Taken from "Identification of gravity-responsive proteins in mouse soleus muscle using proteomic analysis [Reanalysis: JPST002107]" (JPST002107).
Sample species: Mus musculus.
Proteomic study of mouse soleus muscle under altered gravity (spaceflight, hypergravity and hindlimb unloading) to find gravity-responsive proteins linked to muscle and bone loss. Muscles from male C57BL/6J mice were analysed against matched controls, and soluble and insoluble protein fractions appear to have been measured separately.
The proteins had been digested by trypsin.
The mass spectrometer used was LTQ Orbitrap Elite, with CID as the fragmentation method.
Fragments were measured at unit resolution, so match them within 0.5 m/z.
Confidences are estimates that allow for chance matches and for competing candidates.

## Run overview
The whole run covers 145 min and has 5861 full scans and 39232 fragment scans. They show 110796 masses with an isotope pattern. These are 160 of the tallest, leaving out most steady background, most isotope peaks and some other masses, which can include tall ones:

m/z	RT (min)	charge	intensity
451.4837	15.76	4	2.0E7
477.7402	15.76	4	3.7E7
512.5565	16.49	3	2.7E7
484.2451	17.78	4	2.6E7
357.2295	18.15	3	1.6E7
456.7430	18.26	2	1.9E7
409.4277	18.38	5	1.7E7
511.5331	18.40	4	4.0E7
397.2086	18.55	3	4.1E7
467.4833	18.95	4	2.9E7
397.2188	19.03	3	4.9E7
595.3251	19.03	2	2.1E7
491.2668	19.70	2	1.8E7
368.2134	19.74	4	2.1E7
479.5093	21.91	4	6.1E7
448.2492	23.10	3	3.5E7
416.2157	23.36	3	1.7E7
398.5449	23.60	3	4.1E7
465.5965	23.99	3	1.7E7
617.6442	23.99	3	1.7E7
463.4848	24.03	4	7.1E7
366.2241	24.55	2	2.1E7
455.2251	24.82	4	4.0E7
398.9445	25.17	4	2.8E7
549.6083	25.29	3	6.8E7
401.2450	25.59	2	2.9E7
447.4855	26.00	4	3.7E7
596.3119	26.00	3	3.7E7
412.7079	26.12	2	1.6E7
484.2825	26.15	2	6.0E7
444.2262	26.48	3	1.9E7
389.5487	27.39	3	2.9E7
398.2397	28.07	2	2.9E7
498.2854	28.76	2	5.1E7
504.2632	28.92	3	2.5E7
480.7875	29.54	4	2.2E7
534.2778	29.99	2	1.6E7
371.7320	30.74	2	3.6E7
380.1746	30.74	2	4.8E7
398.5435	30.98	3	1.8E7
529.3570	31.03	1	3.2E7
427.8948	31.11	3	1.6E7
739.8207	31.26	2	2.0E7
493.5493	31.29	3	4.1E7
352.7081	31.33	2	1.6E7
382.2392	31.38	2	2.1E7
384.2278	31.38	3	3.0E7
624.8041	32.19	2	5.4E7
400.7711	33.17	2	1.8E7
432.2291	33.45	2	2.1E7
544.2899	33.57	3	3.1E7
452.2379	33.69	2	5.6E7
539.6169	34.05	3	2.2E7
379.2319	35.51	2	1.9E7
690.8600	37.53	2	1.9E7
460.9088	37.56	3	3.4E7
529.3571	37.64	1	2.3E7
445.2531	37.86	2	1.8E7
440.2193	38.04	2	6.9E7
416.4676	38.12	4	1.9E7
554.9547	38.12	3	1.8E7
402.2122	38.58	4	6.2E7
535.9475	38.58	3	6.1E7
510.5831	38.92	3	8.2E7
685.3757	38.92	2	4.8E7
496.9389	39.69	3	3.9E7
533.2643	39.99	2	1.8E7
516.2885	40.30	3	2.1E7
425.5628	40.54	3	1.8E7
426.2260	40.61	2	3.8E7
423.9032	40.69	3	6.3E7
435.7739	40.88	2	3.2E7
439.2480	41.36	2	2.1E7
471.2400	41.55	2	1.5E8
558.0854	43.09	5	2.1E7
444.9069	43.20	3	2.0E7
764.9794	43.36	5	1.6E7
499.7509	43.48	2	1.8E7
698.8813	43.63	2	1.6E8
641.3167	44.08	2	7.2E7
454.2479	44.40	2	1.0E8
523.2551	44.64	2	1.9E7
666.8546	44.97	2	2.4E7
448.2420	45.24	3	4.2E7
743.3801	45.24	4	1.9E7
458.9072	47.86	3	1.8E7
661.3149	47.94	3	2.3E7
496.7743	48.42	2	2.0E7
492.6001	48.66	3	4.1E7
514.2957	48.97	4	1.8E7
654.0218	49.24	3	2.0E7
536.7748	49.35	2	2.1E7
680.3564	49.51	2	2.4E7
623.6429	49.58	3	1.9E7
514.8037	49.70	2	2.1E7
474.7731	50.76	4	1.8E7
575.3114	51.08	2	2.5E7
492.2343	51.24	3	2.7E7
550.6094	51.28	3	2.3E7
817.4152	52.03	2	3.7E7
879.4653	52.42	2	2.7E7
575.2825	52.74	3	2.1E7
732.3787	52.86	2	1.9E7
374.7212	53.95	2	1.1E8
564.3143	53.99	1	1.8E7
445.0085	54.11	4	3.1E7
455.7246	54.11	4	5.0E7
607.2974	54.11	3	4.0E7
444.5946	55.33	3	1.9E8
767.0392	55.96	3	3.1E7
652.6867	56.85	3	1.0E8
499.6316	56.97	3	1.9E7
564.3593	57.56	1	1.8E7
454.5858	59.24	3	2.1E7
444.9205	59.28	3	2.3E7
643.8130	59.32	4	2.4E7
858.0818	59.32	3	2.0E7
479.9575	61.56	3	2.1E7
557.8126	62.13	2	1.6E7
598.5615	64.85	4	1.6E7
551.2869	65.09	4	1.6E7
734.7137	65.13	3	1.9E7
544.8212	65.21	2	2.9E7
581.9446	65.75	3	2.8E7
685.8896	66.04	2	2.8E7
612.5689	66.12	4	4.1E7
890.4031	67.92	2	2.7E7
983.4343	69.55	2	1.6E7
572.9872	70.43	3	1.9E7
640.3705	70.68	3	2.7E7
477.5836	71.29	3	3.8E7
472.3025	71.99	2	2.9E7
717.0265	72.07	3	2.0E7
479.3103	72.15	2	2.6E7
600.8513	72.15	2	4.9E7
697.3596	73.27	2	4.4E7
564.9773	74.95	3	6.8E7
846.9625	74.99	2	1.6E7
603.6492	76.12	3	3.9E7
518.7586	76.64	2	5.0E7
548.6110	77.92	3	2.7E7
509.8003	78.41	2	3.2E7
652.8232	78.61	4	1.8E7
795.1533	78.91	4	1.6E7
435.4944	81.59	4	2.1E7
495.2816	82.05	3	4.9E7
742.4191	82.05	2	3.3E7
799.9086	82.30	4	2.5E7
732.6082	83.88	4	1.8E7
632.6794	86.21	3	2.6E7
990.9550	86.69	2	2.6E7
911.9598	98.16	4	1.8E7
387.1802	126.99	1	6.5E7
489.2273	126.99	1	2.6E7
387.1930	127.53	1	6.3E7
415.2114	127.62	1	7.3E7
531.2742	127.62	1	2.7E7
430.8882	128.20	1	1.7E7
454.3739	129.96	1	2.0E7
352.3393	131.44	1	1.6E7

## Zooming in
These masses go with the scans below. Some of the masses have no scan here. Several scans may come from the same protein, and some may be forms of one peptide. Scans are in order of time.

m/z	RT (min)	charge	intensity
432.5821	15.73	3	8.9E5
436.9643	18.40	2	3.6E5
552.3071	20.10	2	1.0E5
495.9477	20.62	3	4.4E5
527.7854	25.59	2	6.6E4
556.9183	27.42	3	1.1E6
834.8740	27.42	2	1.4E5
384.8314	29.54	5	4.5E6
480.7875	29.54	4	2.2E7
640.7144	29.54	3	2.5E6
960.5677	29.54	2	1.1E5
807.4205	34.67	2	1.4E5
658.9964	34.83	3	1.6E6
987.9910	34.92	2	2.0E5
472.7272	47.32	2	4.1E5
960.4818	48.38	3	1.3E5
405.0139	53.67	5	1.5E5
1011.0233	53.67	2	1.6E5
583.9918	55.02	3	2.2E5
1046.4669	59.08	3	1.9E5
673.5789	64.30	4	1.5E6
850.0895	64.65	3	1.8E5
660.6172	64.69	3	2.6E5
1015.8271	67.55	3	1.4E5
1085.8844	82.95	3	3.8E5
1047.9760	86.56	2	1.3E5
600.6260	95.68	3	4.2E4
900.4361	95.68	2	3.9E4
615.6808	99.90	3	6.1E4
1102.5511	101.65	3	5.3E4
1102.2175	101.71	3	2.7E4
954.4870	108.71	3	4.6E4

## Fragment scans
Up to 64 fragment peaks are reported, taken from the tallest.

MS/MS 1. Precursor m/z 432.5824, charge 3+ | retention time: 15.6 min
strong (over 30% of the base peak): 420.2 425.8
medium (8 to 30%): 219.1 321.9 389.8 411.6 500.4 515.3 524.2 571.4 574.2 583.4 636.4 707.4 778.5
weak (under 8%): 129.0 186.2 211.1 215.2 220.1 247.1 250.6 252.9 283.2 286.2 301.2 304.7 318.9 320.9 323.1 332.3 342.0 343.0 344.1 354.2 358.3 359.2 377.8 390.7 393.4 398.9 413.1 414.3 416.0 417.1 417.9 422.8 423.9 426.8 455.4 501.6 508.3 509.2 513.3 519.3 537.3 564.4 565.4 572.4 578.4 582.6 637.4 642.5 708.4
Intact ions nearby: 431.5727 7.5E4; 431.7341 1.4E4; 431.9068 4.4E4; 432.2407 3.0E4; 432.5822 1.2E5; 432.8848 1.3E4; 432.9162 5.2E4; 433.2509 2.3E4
ID: EEKPAVAAAPK[Carbamidomethyl]K [moderate]; EEKPAVAAAPKK[Carbamidomethyl] [very low]
Too few site-determining ions to place the modification firmly.
Source protein: Alpha-crystallin B chain (Cryab, P23927), if the peptide is right
Interpreted peaks for the first candidate:
321.9 → y6^2
332.3 → y2
389.8 → y11^3 or b8-H2O^2
455.4 → y9^2
500.4 → y4
501.6 → y4 iso1
519.3 → y10^2
571.4 → y5
572.4 → y5 iso1
636.4 → b6-H2O
637.4 → b6-H2O iso1
642.5 → y6
707.4 → b7-H2O
708.4 → b7-H2O iso1
778.5 → b8-H2O

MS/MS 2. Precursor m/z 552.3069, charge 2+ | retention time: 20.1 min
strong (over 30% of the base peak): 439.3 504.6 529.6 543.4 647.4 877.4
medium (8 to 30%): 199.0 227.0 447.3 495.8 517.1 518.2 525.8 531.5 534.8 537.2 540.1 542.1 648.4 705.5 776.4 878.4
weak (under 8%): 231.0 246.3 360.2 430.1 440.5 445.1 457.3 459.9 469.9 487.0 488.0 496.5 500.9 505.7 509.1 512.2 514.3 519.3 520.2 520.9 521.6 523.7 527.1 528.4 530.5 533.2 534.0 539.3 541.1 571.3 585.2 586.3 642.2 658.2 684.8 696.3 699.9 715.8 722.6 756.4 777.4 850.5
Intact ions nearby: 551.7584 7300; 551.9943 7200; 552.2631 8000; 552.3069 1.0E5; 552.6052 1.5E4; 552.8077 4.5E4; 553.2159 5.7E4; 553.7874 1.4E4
ID: LITEEASK[Carbamidomethyl]R [moderate]
Source protein: Isocitrate dehydrogenase [NAD] subunit alpha, mitochondrial (Idh3a, Q9D6R2), if the peptide is right
Interpreted peaks:
199.0 → a2
227.0 → b2
360.2 → y2
439.3 → y7^2 or b4-H2O
447.3 → y3
457.3 → b4
495.8 → y8^2
518.2 → y4
519.3 → y4 iso1
543.4 → precursor-H2O^2
586.3 → b5
647.4 → y5
648.4 → y5 iso1
776.4 → y6
777.4 → y6 iso1
877.4 → y7
878.4 → y7 iso1

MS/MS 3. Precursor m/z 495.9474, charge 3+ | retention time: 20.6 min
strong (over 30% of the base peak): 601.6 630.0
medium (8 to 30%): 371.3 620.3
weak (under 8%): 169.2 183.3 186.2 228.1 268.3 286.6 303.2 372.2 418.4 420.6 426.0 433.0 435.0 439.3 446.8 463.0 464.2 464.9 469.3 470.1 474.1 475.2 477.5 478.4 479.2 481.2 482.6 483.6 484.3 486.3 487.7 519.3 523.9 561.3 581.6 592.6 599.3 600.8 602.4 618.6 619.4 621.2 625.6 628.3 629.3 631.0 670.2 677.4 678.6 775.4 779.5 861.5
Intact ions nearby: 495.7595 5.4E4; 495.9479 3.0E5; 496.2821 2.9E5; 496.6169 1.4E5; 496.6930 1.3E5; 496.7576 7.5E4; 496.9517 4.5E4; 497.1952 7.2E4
ID: VKPDK[Carbamidomethyl]SGVVTDGVK [low]; VKPD[Carbamidomethyl]KSGVVTDGVK [very low]
Too few site-determining ions to place the modification firmly.
Source protein: Electron transfer flavoprotein subunit beta (Etfb, Q9DCW4), if the peptide is right
Interpreted peaks for the first candidate:
303.2 → y3
484.3 → b9^2
592.6 → b11^2
630.0 → y12^2

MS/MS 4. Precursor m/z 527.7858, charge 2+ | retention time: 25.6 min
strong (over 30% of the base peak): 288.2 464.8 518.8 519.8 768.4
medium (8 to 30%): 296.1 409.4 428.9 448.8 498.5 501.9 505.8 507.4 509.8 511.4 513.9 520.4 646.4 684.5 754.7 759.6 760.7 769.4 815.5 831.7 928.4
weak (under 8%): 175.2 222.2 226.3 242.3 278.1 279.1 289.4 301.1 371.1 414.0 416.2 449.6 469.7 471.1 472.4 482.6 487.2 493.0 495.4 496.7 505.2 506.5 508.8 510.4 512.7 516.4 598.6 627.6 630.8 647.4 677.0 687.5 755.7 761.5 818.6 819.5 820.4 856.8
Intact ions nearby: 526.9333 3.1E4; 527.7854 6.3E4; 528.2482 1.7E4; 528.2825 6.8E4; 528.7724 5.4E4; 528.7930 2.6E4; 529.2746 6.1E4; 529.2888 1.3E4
ID: [Carbamidomethyl]-THLTELQR [low]
Source protein: 2-oxoglutarate dehydrogenase complex component E1 (Ogdh, Q60597), if the peptide is right
Interpreted peaks:
175.2 → y1
278.1 → b2-H2O
296.1 → b2
409.4 → b3
416.2 → y3
448.8 → y7^2
510.4 → b4
518.8 → precursor-H2O^2
646.4 → y5
647.4 → y5 iso1
759.6 → y6
760.7 → y6 iso1

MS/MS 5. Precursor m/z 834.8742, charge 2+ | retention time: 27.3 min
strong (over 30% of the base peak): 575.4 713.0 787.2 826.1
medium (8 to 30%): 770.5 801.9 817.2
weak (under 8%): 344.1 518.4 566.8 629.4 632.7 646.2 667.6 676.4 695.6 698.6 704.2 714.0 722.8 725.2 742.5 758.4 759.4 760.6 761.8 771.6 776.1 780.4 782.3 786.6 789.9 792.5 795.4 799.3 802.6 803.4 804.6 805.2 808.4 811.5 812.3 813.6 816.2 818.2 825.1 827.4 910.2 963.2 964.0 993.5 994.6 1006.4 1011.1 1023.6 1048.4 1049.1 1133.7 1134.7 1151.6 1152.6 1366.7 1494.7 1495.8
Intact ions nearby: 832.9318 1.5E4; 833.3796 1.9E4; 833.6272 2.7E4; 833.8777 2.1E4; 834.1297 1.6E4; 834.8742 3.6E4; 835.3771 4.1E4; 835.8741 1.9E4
ID: EDC[Carbamidomethyl]DRYALQSQQR [high]
Source protein: 3-ketoacyl-CoA thiolase, mitochondrial (Acaa2, Q8BWT1)
Interpreted peaks:
518.4 → y4
575.4 → y9^2
646.2 → y5
676.4 → b5
713.0 → y11^2
759.4 → y6
760.6 → y6 iso1
770.5 → y12^2
826.1 → precursor-H2O^2
993.5 → y8
994.6 → y8 iso1
1006.4 → b8-NH3
1023.6 → b8
1133.7 → b9-H2O
1134.7 → b9-H2O iso1
1151.6 → b9
1152.6 → b9 iso1
1494.7 → b12
1495.8 → b12 iso1

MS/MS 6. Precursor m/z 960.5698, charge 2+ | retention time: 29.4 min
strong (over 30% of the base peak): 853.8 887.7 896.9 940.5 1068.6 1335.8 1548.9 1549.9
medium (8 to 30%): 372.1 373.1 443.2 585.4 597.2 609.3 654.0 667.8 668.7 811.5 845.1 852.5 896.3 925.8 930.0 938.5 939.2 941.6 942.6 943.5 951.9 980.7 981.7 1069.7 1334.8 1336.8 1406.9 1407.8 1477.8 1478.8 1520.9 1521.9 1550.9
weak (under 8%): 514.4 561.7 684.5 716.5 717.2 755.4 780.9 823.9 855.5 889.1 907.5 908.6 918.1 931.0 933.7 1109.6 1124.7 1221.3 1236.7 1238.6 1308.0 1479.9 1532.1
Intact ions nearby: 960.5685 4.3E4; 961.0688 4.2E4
ID: TIPITREEKPAVAAAPKK [very high]
Source protein: Alpha-crystallin B chain (Cryab, P23927)
Interpreted peaks:
372.1 → y3
373.1 → y3 iso1
443.2 → y4
514.4 → y5
585.4 → y6
684.5 → y7
755.4 → y8
811.5 → b7
852.5 → y9
853.8 → y16^2
887.7 → b17^2
940.5 → b8
941.6 → b8 iso1
951.9 → precursor-H2O^2
980.7 → y10
981.7 → y10 iso1
1068.6 → b9
1069.7 → b9 iso1
1109.6 → y11
1236.7 → b11
1238.6 → y12
1335.8 → b12
1336.8 → b12 iso1
1406.9 → b13
1407.8 → b13 iso1
1477.8 → b14
1478.8 → b14 iso1
1520.9 → a15
1548.9 → b15
1549.9 → b15 iso1

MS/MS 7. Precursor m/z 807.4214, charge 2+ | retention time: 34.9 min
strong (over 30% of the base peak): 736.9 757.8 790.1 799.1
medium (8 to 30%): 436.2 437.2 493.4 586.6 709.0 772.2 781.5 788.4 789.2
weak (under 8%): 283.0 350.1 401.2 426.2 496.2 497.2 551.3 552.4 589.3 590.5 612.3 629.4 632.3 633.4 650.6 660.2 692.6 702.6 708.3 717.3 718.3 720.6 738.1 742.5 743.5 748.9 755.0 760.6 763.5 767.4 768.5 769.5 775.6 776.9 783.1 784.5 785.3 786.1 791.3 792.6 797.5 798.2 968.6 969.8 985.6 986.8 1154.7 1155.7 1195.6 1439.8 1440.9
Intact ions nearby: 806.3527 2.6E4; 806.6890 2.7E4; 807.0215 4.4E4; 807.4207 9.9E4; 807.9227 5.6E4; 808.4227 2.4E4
ID: [Carbamidomethyl]-QQEGESRLNLVQR [low]; QQE[Carbamidomethyl]GESRLNLVQR [very low]
Too few site-determining ions to place the modification firmly.
Source protein: L-lactate dehydrogenase B chain (Ldhb, P16125) (or a close relative), if the peptide is right
Interpreted peaks for the first candidate:
426.2 → b3-NH3
493.4 → y8^2 or b8^2
586.6 → y10^2
612.3 → b5-NH3
742.5 → y6
743.5 → y6 iso1
1154.7 → y10-NH3
1155.7 → y10-NH3 iso1
1195.6 → b10-NH3
1439.8 → b12
1440.9 → b12 iso1

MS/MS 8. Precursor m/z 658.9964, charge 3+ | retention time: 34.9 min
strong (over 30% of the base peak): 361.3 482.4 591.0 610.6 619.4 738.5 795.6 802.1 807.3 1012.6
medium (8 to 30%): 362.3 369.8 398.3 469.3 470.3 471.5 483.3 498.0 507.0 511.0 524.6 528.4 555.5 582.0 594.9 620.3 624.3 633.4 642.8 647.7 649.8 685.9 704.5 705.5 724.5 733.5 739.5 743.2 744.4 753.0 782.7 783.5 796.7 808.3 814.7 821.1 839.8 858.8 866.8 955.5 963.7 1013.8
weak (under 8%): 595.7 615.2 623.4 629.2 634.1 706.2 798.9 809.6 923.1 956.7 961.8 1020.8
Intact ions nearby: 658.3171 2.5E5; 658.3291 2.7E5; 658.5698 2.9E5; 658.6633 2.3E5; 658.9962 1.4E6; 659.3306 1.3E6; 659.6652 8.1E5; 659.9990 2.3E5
ID: NGDRGETGPAGPAGPIGPAGAR [high]
Source protein: Collagen alpha-1(I) chain (Col1a1, P11087)
Interpreted peaks:
471.5 → y5
482.4 → y11^2
507.0 → b11^2
511.0 → y12^2
528.4 → y6
555.5 → b12^2
591.0 → b13^2
594.9 → y14^2
610.6 → b14-H2O^2
619.4 → b14^2
629.2 → b6
724.5 → b16^2
738.5 → y8
739.5 → y8 iso1
753.0 → b17^2
795.6 → y9
796.7 → y9 iso1
866.8 → y10
955.5 → b10
956.7 → b10 iso1
963.7 → y11
1012.6 → b11
1020.8 → y12

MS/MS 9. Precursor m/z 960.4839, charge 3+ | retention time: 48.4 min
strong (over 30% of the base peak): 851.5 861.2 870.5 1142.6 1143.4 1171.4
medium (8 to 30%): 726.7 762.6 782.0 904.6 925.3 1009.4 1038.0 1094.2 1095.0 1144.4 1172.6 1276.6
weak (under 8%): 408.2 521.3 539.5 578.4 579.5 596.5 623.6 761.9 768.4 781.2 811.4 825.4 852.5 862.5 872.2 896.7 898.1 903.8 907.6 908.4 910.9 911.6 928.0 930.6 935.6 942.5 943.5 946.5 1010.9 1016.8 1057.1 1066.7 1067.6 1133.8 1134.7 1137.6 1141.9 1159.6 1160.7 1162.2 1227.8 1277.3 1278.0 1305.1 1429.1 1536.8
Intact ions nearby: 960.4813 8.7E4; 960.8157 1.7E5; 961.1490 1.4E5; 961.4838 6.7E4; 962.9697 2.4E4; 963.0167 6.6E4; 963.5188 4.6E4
ID: GLTGPIGPP[Oxidation]GPAGAPGDKGEAGPSGPP[Oxidation]GPTGAR [low]; GLTGPIGPPGP[Oxidation]AGAPGDKGEAGPSGPP[Oxidation]GPTGAR [very low]
Too few site-determining ions to place the modification firmly.
Source protein: Collagen alpha-1(I) chain (Col1a1, P11087), if the peptide is right
Interpreted peaks for the first candidate:
408.2 → b5-H2O
521.3 → b6-H2O
539.5 → b6
578.4 → b7-H2O
579.5 → b7-H2O iso1
596.5 → b7
726.7 → y16^2
768.4 → y8
825.4 → y9
851.5 → y29^3
861.2 → y19^2
870.5 → y30^3
872.2 → b20^2
896.7 → y20^2
907.6 → b21^2
925.3 → y21^2
942.5 → b11-H2O
1009.4 → y11 or y23^2
1066.7 → y12
1067.6 → y12 iso1
1094.2 → y25^2
1137.6 → y13
1142.6 → y26^2
1159.6 → b14
1160.7 → b14 iso1
1171.4 → y27^2
1227.8 → y28^2
1276.6 → y29^2

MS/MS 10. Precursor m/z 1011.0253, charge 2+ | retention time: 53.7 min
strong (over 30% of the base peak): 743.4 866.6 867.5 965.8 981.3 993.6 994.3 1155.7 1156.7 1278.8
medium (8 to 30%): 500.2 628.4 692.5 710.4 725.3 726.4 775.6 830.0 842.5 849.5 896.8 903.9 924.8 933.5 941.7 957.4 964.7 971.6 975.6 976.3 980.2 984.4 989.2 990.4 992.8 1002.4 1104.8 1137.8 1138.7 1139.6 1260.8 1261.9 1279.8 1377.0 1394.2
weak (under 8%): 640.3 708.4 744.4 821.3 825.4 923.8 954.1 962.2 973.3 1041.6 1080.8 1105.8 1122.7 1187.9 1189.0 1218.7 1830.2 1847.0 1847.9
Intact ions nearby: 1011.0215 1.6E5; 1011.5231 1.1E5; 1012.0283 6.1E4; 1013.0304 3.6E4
ID: NTFHKDVVVDLVC[Carbamidomethyl]YRR [very high]
Source protein: 2-oxoglutarate dehydrogenase complex component E1 (Ogdh, Q60597)
Interpreted peaks:
500.2 → b4
628.4 → b5
725.3 → b6-H2O
726.4 → b6-NH3
743.4 → b6
744.4 → b6 iso1
825.4 → b7-NH3
830.0 → y13^2
842.5 → b7
849.5 → y6-NH3
866.6 → y6
867.5 → y6 iso1
941.7 → b8
954.1 → y15^2
1002.4 → precursor-H2O^2
1080.8 → y8
1138.7 → b10-NH3
1139.6 → b10-NH3 iso1
1155.7 → b10
1156.7 → b10 iso1
1260.8 → y10-H2O
1261.9 → y10-H2O iso1
1278.8 → y10
1279.8 → y10 iso1
1847.0 → b15
1847.9 → b15 iso1

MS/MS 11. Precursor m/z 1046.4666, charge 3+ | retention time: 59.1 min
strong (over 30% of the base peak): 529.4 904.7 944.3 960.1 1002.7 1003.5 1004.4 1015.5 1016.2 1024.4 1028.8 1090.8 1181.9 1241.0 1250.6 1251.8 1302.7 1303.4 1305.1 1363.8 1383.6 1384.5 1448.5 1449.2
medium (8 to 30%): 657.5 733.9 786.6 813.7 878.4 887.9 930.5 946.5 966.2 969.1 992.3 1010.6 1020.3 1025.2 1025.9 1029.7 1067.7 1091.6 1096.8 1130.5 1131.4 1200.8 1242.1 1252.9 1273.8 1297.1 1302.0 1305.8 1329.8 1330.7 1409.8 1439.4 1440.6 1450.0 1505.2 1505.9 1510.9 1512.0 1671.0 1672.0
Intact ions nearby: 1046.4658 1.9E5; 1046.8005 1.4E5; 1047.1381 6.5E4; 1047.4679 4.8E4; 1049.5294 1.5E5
ID: KLEYGGQ[Deamidated]TWHEHC[Carbamidomethyl]FLC[Carbamidomethyl]SGC[Carbamidomethyl]EQPLGSR [low]; KLEYGGQTWHEHC[Carbamidomethyl]FLC[Carbamidomethyl]SGC[Carbamidomethyl]EQPLGSR at M+1 [very low]
The 1 Da shift has two readings: isotope or deamidation.
Source protein: Four and a half LIM domains protein 3 (Fhl3, Q9R059), if the peptide is right
Interpreted peaks for the first candidate:
529.4 → y5
657.5 → y6
786.6 → y7
878.4 → b8
887.9 → b14^2
904.7 → y15^2
946.5 → y8
969.1 → y16^2
1003.5 → y9
1004.4 → y9 iso1
1024.4 → b16^2
1090.8 → y10
1091.6 → y10 iso1
1096.8 → b18^2
1130.5 → y18^2
1241.0 → b20^2
1250.6 → y11
1251.8 → y11 iso1
1302.7 → y22^2
1305.1 → b21^2
1363.8 → y12
1384.5 → y23^2
1448.5 → y24^2
1505.2 → y25^2
1510.9 → y13
1512.0 → y13 iso1
1671.0 → y14
1672.0 → y14 iso1

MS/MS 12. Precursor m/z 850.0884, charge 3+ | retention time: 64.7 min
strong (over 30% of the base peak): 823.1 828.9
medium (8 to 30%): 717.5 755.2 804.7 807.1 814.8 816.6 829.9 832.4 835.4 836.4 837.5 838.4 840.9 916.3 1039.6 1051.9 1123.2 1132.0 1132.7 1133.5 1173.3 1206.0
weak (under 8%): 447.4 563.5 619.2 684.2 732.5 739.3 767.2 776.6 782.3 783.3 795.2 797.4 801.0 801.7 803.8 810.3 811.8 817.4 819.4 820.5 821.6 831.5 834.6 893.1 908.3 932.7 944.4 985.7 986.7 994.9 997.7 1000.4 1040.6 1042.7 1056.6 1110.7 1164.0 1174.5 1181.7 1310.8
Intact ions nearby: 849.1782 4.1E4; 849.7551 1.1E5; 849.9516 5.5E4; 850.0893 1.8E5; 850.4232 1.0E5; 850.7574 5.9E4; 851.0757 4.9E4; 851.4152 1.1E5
ID: HM[Oxidation]GLFDHAAKIEAAC[Carbamidomethyl]FATIKDGK at M+1 [very high]
Source protein: Isocitrate dehydrogenase [NAD] subunit alpha, mitochondrial (Idh3a, Q9D6R2)
Interpreted peaks:
447.4 → y4
717.5 → b6
732.5 → y7
755.2 → b14^2 or y21^3
916.3 → y17^2
1039.6 → y9
1110.7 → y10
1123.2 → y21-H2O^2
1132.0 → y21^2
1181.7 → y11
1206.0 → y22^2
1310.8 → y12

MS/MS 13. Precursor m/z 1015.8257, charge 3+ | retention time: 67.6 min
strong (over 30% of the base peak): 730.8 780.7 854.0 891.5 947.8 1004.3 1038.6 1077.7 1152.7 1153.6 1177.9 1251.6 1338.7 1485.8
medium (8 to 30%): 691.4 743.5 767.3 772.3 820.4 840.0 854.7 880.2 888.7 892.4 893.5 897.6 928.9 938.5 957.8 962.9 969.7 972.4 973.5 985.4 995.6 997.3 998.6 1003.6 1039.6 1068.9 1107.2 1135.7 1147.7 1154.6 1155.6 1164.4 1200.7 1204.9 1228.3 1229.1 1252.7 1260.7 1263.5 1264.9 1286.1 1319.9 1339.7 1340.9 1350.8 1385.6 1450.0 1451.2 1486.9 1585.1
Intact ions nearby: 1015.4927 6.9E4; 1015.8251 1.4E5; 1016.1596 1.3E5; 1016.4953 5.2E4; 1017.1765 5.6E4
ID: FLEEAKNHYQAEVFSVNFAESEEAKK at M+1 [high]
Source protein: Alpha-1-antitrypsin 1-1 (Serpina1a, P07758) (or a close relative)
Interpreted peaks:
691.4 → y6
730.8 → b12^2
743.5 → y13^2
780.7 → b13^2
820.4 → y7
854.0 → b14^2
888.7 → b15-H2O^2
891.5 → y8
892.4 → y8 iso1
897.6 → b15^2
969.7 → b8
1004.3 → b17^2
1038.6 → y9 or y18^2
1077.7 → b18^2
1107.2 → y19^2
1152.7 → y10
1153.6 → y10 iso1
1164.4 → y20^2
1177.9 → b20^2
1228.3 → y21^2
1251.6 → y11
1252.7 → y11 iso1
1260.7 → b10
1338.7 → y12
1339.7 → y12 iso1
1385.6 → b24^2
1450.0 → b25^2
1485.8 → y13
1486.9 → y13 iso1

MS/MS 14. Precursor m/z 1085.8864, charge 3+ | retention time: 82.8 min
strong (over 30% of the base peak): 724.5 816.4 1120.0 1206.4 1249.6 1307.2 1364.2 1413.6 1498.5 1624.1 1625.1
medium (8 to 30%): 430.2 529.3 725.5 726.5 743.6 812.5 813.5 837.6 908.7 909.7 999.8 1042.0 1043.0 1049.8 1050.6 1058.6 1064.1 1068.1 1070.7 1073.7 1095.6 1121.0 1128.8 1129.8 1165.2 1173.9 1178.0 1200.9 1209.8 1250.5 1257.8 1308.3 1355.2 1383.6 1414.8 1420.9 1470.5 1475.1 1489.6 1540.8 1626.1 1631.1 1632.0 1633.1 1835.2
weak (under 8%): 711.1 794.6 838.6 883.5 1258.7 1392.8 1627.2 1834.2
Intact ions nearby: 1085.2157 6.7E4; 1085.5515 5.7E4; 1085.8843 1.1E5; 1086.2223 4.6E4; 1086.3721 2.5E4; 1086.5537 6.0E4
ID: not identified

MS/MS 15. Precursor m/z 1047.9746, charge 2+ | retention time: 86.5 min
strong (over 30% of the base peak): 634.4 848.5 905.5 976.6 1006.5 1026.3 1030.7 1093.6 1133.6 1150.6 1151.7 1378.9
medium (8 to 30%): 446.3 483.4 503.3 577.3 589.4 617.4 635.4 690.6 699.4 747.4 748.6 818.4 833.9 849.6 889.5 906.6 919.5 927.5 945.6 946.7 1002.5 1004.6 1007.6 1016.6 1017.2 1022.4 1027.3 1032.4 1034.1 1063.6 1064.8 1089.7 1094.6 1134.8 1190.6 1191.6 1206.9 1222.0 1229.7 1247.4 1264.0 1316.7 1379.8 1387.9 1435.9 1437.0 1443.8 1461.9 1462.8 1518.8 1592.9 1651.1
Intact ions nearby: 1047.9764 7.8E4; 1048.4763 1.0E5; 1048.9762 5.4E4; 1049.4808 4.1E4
ID: ARDC[Carbamidomethyl]LTPMGM[Carbamidomethyl]TSENVAER [very low]; ARDC[Carbamidomethyl]LTPMGMTSE[Carbamidomethyl]NVAER [very low]; ARDC[Carbamidomethyl]LTPMGMTSENVAE[Carbamidomethyl]R [very low]
Too few site-determining ions to place the modification firmly.
Source protein: 3-ketoacyl-CoA thiolase A, peroxisomal (Acaa1a, Q921H8), if the peptide is right
Interpreted peaks for the first candidate:
503.3 → b4
699.4 → b6-H2O
905.5 → y8
906.6 → y8 iso1
927.5 → b8-H2O
945.6 → b8
1002.5 → b9
1093.6 → y9
1094.6 → y9 iso1
1133.6 → y10-NH3
1150.6 → y10
1151.7 → y10 iso1
1190.6 → b10
1191.6 → b10 iso1
1378.9 → y12 or b12
1592.9 → y14

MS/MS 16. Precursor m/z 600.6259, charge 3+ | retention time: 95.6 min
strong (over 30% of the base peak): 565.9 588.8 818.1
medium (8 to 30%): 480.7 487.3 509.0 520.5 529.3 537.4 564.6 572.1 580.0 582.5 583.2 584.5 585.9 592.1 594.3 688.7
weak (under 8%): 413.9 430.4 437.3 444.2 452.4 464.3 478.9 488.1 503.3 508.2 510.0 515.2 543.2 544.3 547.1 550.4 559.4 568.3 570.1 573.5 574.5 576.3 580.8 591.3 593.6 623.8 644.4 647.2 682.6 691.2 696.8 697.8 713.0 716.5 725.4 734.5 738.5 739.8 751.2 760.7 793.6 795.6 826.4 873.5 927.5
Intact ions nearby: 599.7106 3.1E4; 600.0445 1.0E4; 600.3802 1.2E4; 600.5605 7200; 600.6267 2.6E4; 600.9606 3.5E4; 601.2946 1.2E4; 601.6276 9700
ID: QFLEELLTTQC[Carbamidomethyl]DRF [high]
Source protein: Myosin regulatory light chain 11 (Myl11, P97457)
Interpreted peaks:
529.3 → b9-H2O^2
647.2 → b5
725.4 → y5
818.1 → b13^2
826.4 → y6
873.5 → b7
927.5 → y7

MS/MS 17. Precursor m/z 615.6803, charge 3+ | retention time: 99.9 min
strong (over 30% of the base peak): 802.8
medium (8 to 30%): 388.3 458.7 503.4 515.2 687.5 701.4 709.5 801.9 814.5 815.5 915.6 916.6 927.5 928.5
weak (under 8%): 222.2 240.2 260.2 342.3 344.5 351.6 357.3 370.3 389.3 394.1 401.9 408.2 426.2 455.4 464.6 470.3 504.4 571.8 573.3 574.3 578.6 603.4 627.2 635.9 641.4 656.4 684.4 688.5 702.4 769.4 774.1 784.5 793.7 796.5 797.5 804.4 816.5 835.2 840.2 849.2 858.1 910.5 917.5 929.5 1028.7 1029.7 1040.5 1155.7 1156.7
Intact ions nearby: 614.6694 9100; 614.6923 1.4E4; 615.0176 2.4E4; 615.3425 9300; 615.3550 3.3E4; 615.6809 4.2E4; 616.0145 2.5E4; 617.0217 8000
ID: YSIHTTVINNISLITR [low]; DVKTNMNLIEIKNALK at M+1 [very low]
Different peptides fit this precursor.
Source protein: Adhesion G protein-coupled receptor F5 (Adgrf5, G5E8Q8), if the peptide is right
Interpreted peaks for the first candidate:
458.7 → b8^2
515.2 → b9^2
571.8 → y10^2
684.4 → y6-H2O
784.5 → b7-H2O
802.8 → b7
915.6 → b8
916.6 → b8 iso1

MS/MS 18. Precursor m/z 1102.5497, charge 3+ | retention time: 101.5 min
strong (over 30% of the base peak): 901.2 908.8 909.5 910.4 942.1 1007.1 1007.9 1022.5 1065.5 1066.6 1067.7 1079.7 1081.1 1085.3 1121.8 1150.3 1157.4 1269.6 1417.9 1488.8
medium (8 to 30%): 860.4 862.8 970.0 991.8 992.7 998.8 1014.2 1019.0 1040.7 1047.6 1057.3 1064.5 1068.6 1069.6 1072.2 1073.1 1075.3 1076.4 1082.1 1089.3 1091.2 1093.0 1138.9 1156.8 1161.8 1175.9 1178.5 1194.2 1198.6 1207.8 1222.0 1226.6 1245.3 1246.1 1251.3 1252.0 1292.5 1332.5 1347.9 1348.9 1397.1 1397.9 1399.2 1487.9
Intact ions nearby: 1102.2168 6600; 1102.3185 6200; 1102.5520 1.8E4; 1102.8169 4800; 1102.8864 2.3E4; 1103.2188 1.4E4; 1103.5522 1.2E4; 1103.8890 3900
ID: LFSYMYSTAPTPQ[Deamidated]PGTGGTPLAGFGYGLPISR [low]
Source protein: [Pyruvate dehydrogenase (acetyl-transferring)] kinase isozyme 2, mitochondrial (Pdk2, Q9JK42), if the peptide is right
Interpreted peaks:
862.8 → y8
901.2 → b17^2
909.5 → y19^2
1022.5 → y21^2
1064.5 → b9
1085.3 → b21^2
1121.8 → y23^2
1157.4 → y24^2
1161.8 → b10
1207.8 → y25^2
1251.3 → y26^2 or b25^2
1347.9 → y13
1348.9 → y13 iso1
1417.9 → b28^2
1487.9 → y15-H2O
1488.8 → b13

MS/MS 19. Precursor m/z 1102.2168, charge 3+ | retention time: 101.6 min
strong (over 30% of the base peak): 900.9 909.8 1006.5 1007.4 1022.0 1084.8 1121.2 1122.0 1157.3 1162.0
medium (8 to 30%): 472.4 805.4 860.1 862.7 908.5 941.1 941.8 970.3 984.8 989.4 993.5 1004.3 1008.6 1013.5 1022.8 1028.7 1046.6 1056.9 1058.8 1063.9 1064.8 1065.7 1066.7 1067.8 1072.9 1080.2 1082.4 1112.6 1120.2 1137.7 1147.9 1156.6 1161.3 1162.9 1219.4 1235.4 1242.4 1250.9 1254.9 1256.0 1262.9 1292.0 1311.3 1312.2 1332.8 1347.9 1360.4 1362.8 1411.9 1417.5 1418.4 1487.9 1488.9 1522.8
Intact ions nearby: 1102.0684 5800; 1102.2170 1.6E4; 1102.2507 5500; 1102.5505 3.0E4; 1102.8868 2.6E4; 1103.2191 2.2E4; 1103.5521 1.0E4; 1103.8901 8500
ID: LFSYMYSTAPTPQPGTGGTPLAGFGYGLPISR [high]
Source protein: [Pyruvate dehydrogenase (acetyl-transferring)] kinase isozyme 2, mitochondrial (Pdk2, Q9JK42)
Interpreted peaks:
472.4 → y4
862.7 → y8
909.8 → y19^2
993.5 → b8
1022.0 → y21^2
1046.6 → b9-H2O
1063.9 → y22-H2O^2
1066.7 → y10
1067.8 → y10 iso1
1072.9 → y22^2
1084.8 → b21^2
1120.2 → b22^2
1121.2 → y23^2
1137.7 → y11
1262.9 → b11
1347.9 → y13
1417.5 → b28^2
1487.9 → b13

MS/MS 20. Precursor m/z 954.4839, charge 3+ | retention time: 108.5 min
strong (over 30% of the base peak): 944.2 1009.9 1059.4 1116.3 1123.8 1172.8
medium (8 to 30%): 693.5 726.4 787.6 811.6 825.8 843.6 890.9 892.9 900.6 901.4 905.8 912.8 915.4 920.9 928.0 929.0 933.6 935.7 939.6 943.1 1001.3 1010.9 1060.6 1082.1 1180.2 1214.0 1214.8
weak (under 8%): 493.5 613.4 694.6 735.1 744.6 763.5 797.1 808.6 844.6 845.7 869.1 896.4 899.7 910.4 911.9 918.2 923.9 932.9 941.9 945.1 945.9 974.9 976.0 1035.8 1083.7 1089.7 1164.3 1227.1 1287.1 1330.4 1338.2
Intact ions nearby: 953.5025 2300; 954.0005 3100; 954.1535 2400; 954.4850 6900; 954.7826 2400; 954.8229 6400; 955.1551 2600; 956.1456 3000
ID: TTSDLLLVMSNLYSLN[Deamidated]AGSLTM[Oxidation]SEKR [low]; TTSDLLLVMSN[Deamidated]LYSLNAGSLTM[Oxidation]SEKR [very low]; TTSDLLLVM[Oxidation]SNLYSLN[Deamidated]AGSLTMSEKR [very low]
Too few site-determining ions to place the modification firmly.
Source protein: UTP--glucose-1-phosphate uridylyltransferase (Ugp2, Q91ZJ5), if the peptide is right
Interpreted peaks for the first candidate:
613.4 → b6-H2O
726.4 → b13^2 or b7-H2O
787.6 → y14^2
843.6 → b8
920.9 → y25^3
935.7 → y17-H2O^2
944.2 → y17^2
1009.9 → y18^2
1059.4 → y19^2
1089.7 → b21-H2O^2
1116.3 → y20^2
1172.8 → y21^2
1330.4 → y24^2

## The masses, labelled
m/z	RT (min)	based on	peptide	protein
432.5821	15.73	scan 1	EEKPAVAAAPK[Carbamidomethyl]K (uncertain)	Cryab, if the peptide is right
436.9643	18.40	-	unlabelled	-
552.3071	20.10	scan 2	LITEEASK[Carbamidomethyl]R (uncertain)	Idh3a, if the peptide is right
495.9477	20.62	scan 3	VKPDK[Carbamidomethyl]SGVVTDGVK (uncertain)	Etfb, if the peptide is right
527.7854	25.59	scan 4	[Carbamidomethyl]-THLTELQR (only a guess)	Ogdh, if the peptide is right
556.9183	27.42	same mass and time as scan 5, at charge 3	EDC[Carbamidomethyl]DRYALQSQQR	Acaa2
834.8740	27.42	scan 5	EDC[Carbamidomethyl]DRYALQSQQR	Acaa2
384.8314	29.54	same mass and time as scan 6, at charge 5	TIPITREEKPAVAAAPKK	Cryab
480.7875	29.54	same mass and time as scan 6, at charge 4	TIPITREEKPAVAAAPKK	Cryab
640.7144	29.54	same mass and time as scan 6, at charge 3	TIPITREEKPAVAAAPKK	Cryab
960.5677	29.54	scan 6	TIPITREEKPAVAAAPKK	Cryab
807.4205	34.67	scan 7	[Carbamidomethyl]-QQEGESRLNLVQR (uncertain)	Ldhb (or a close relative), if the peptide is right
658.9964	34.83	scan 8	NGDRGETGPAGPAGPIGPAGAR	Col1a1
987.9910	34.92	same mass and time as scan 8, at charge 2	NGDRGETGPAGPAGPIGPAGAR	Col1a1
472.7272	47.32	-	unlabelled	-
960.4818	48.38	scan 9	GLTGPIGPP[Oxidation]GPAGAPGDKGEAGPSGPP[Oxidation]GPTGAR (uncertain)	Col1a1, if the peptide is right
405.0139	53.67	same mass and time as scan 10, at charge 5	NTFHKDVVVDLVC[Carbamidomethyl]YRR	Ogdh
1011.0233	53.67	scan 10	NTFHKDVVVDLVC[Carbamidomethyl]YRR	Ogdh
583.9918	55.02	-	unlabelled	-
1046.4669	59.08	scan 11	KLEYGGQ[Deamidated]TWHEHC[Carbamidomethyl]FLC[Carbamidomethyl]SGC[Carbamidomethyl]EQPLGSR (uncertain)	Fhl3, if the peptide is right
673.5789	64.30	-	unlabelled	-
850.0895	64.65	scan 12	HM[Oxidation]GLFDHAAKIEAAC[Carbamidomethyl]FATIKDGK at M+1	Idh3a
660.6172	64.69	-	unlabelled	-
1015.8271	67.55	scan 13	FLEEAKNHYQAEVFSVNFAESEEAKK at M+1	Serpina1a (or a close relative)
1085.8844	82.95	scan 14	unlabelled	-
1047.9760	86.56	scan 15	ARDC[Carbamidomethyl]LTPMGM[Carbamidomethyl]TSENVAER (only a guess)	Acaa1a, if the peptide is right
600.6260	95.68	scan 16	QFLEELLTTQC[Carbamidomethyl]DRF	Myl11
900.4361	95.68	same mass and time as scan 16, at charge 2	QFLEELLTTQC[Carbamidomethyl]DRF	Myl11
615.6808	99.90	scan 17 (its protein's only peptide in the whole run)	YSIHTTVINNISLITR (uncertain)	Adgrf5, if the peptide is right (rests on one peptide)
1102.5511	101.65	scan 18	LFSYMYSTAPTPQ[Deamidated]PGTGGTPLAGFGYGLPISR (only a guess)	Pdk2, if the peptide is right
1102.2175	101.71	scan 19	LFSYMYSTAPTPQPGTGGTPLAGFGYGLPISR	Pdk2
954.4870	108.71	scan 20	TTSDLLLVMSNLYSLN[Deamidated]AGSLTM[Oxidation]SEKR (uncertain)	Ugp2, if the peptide is right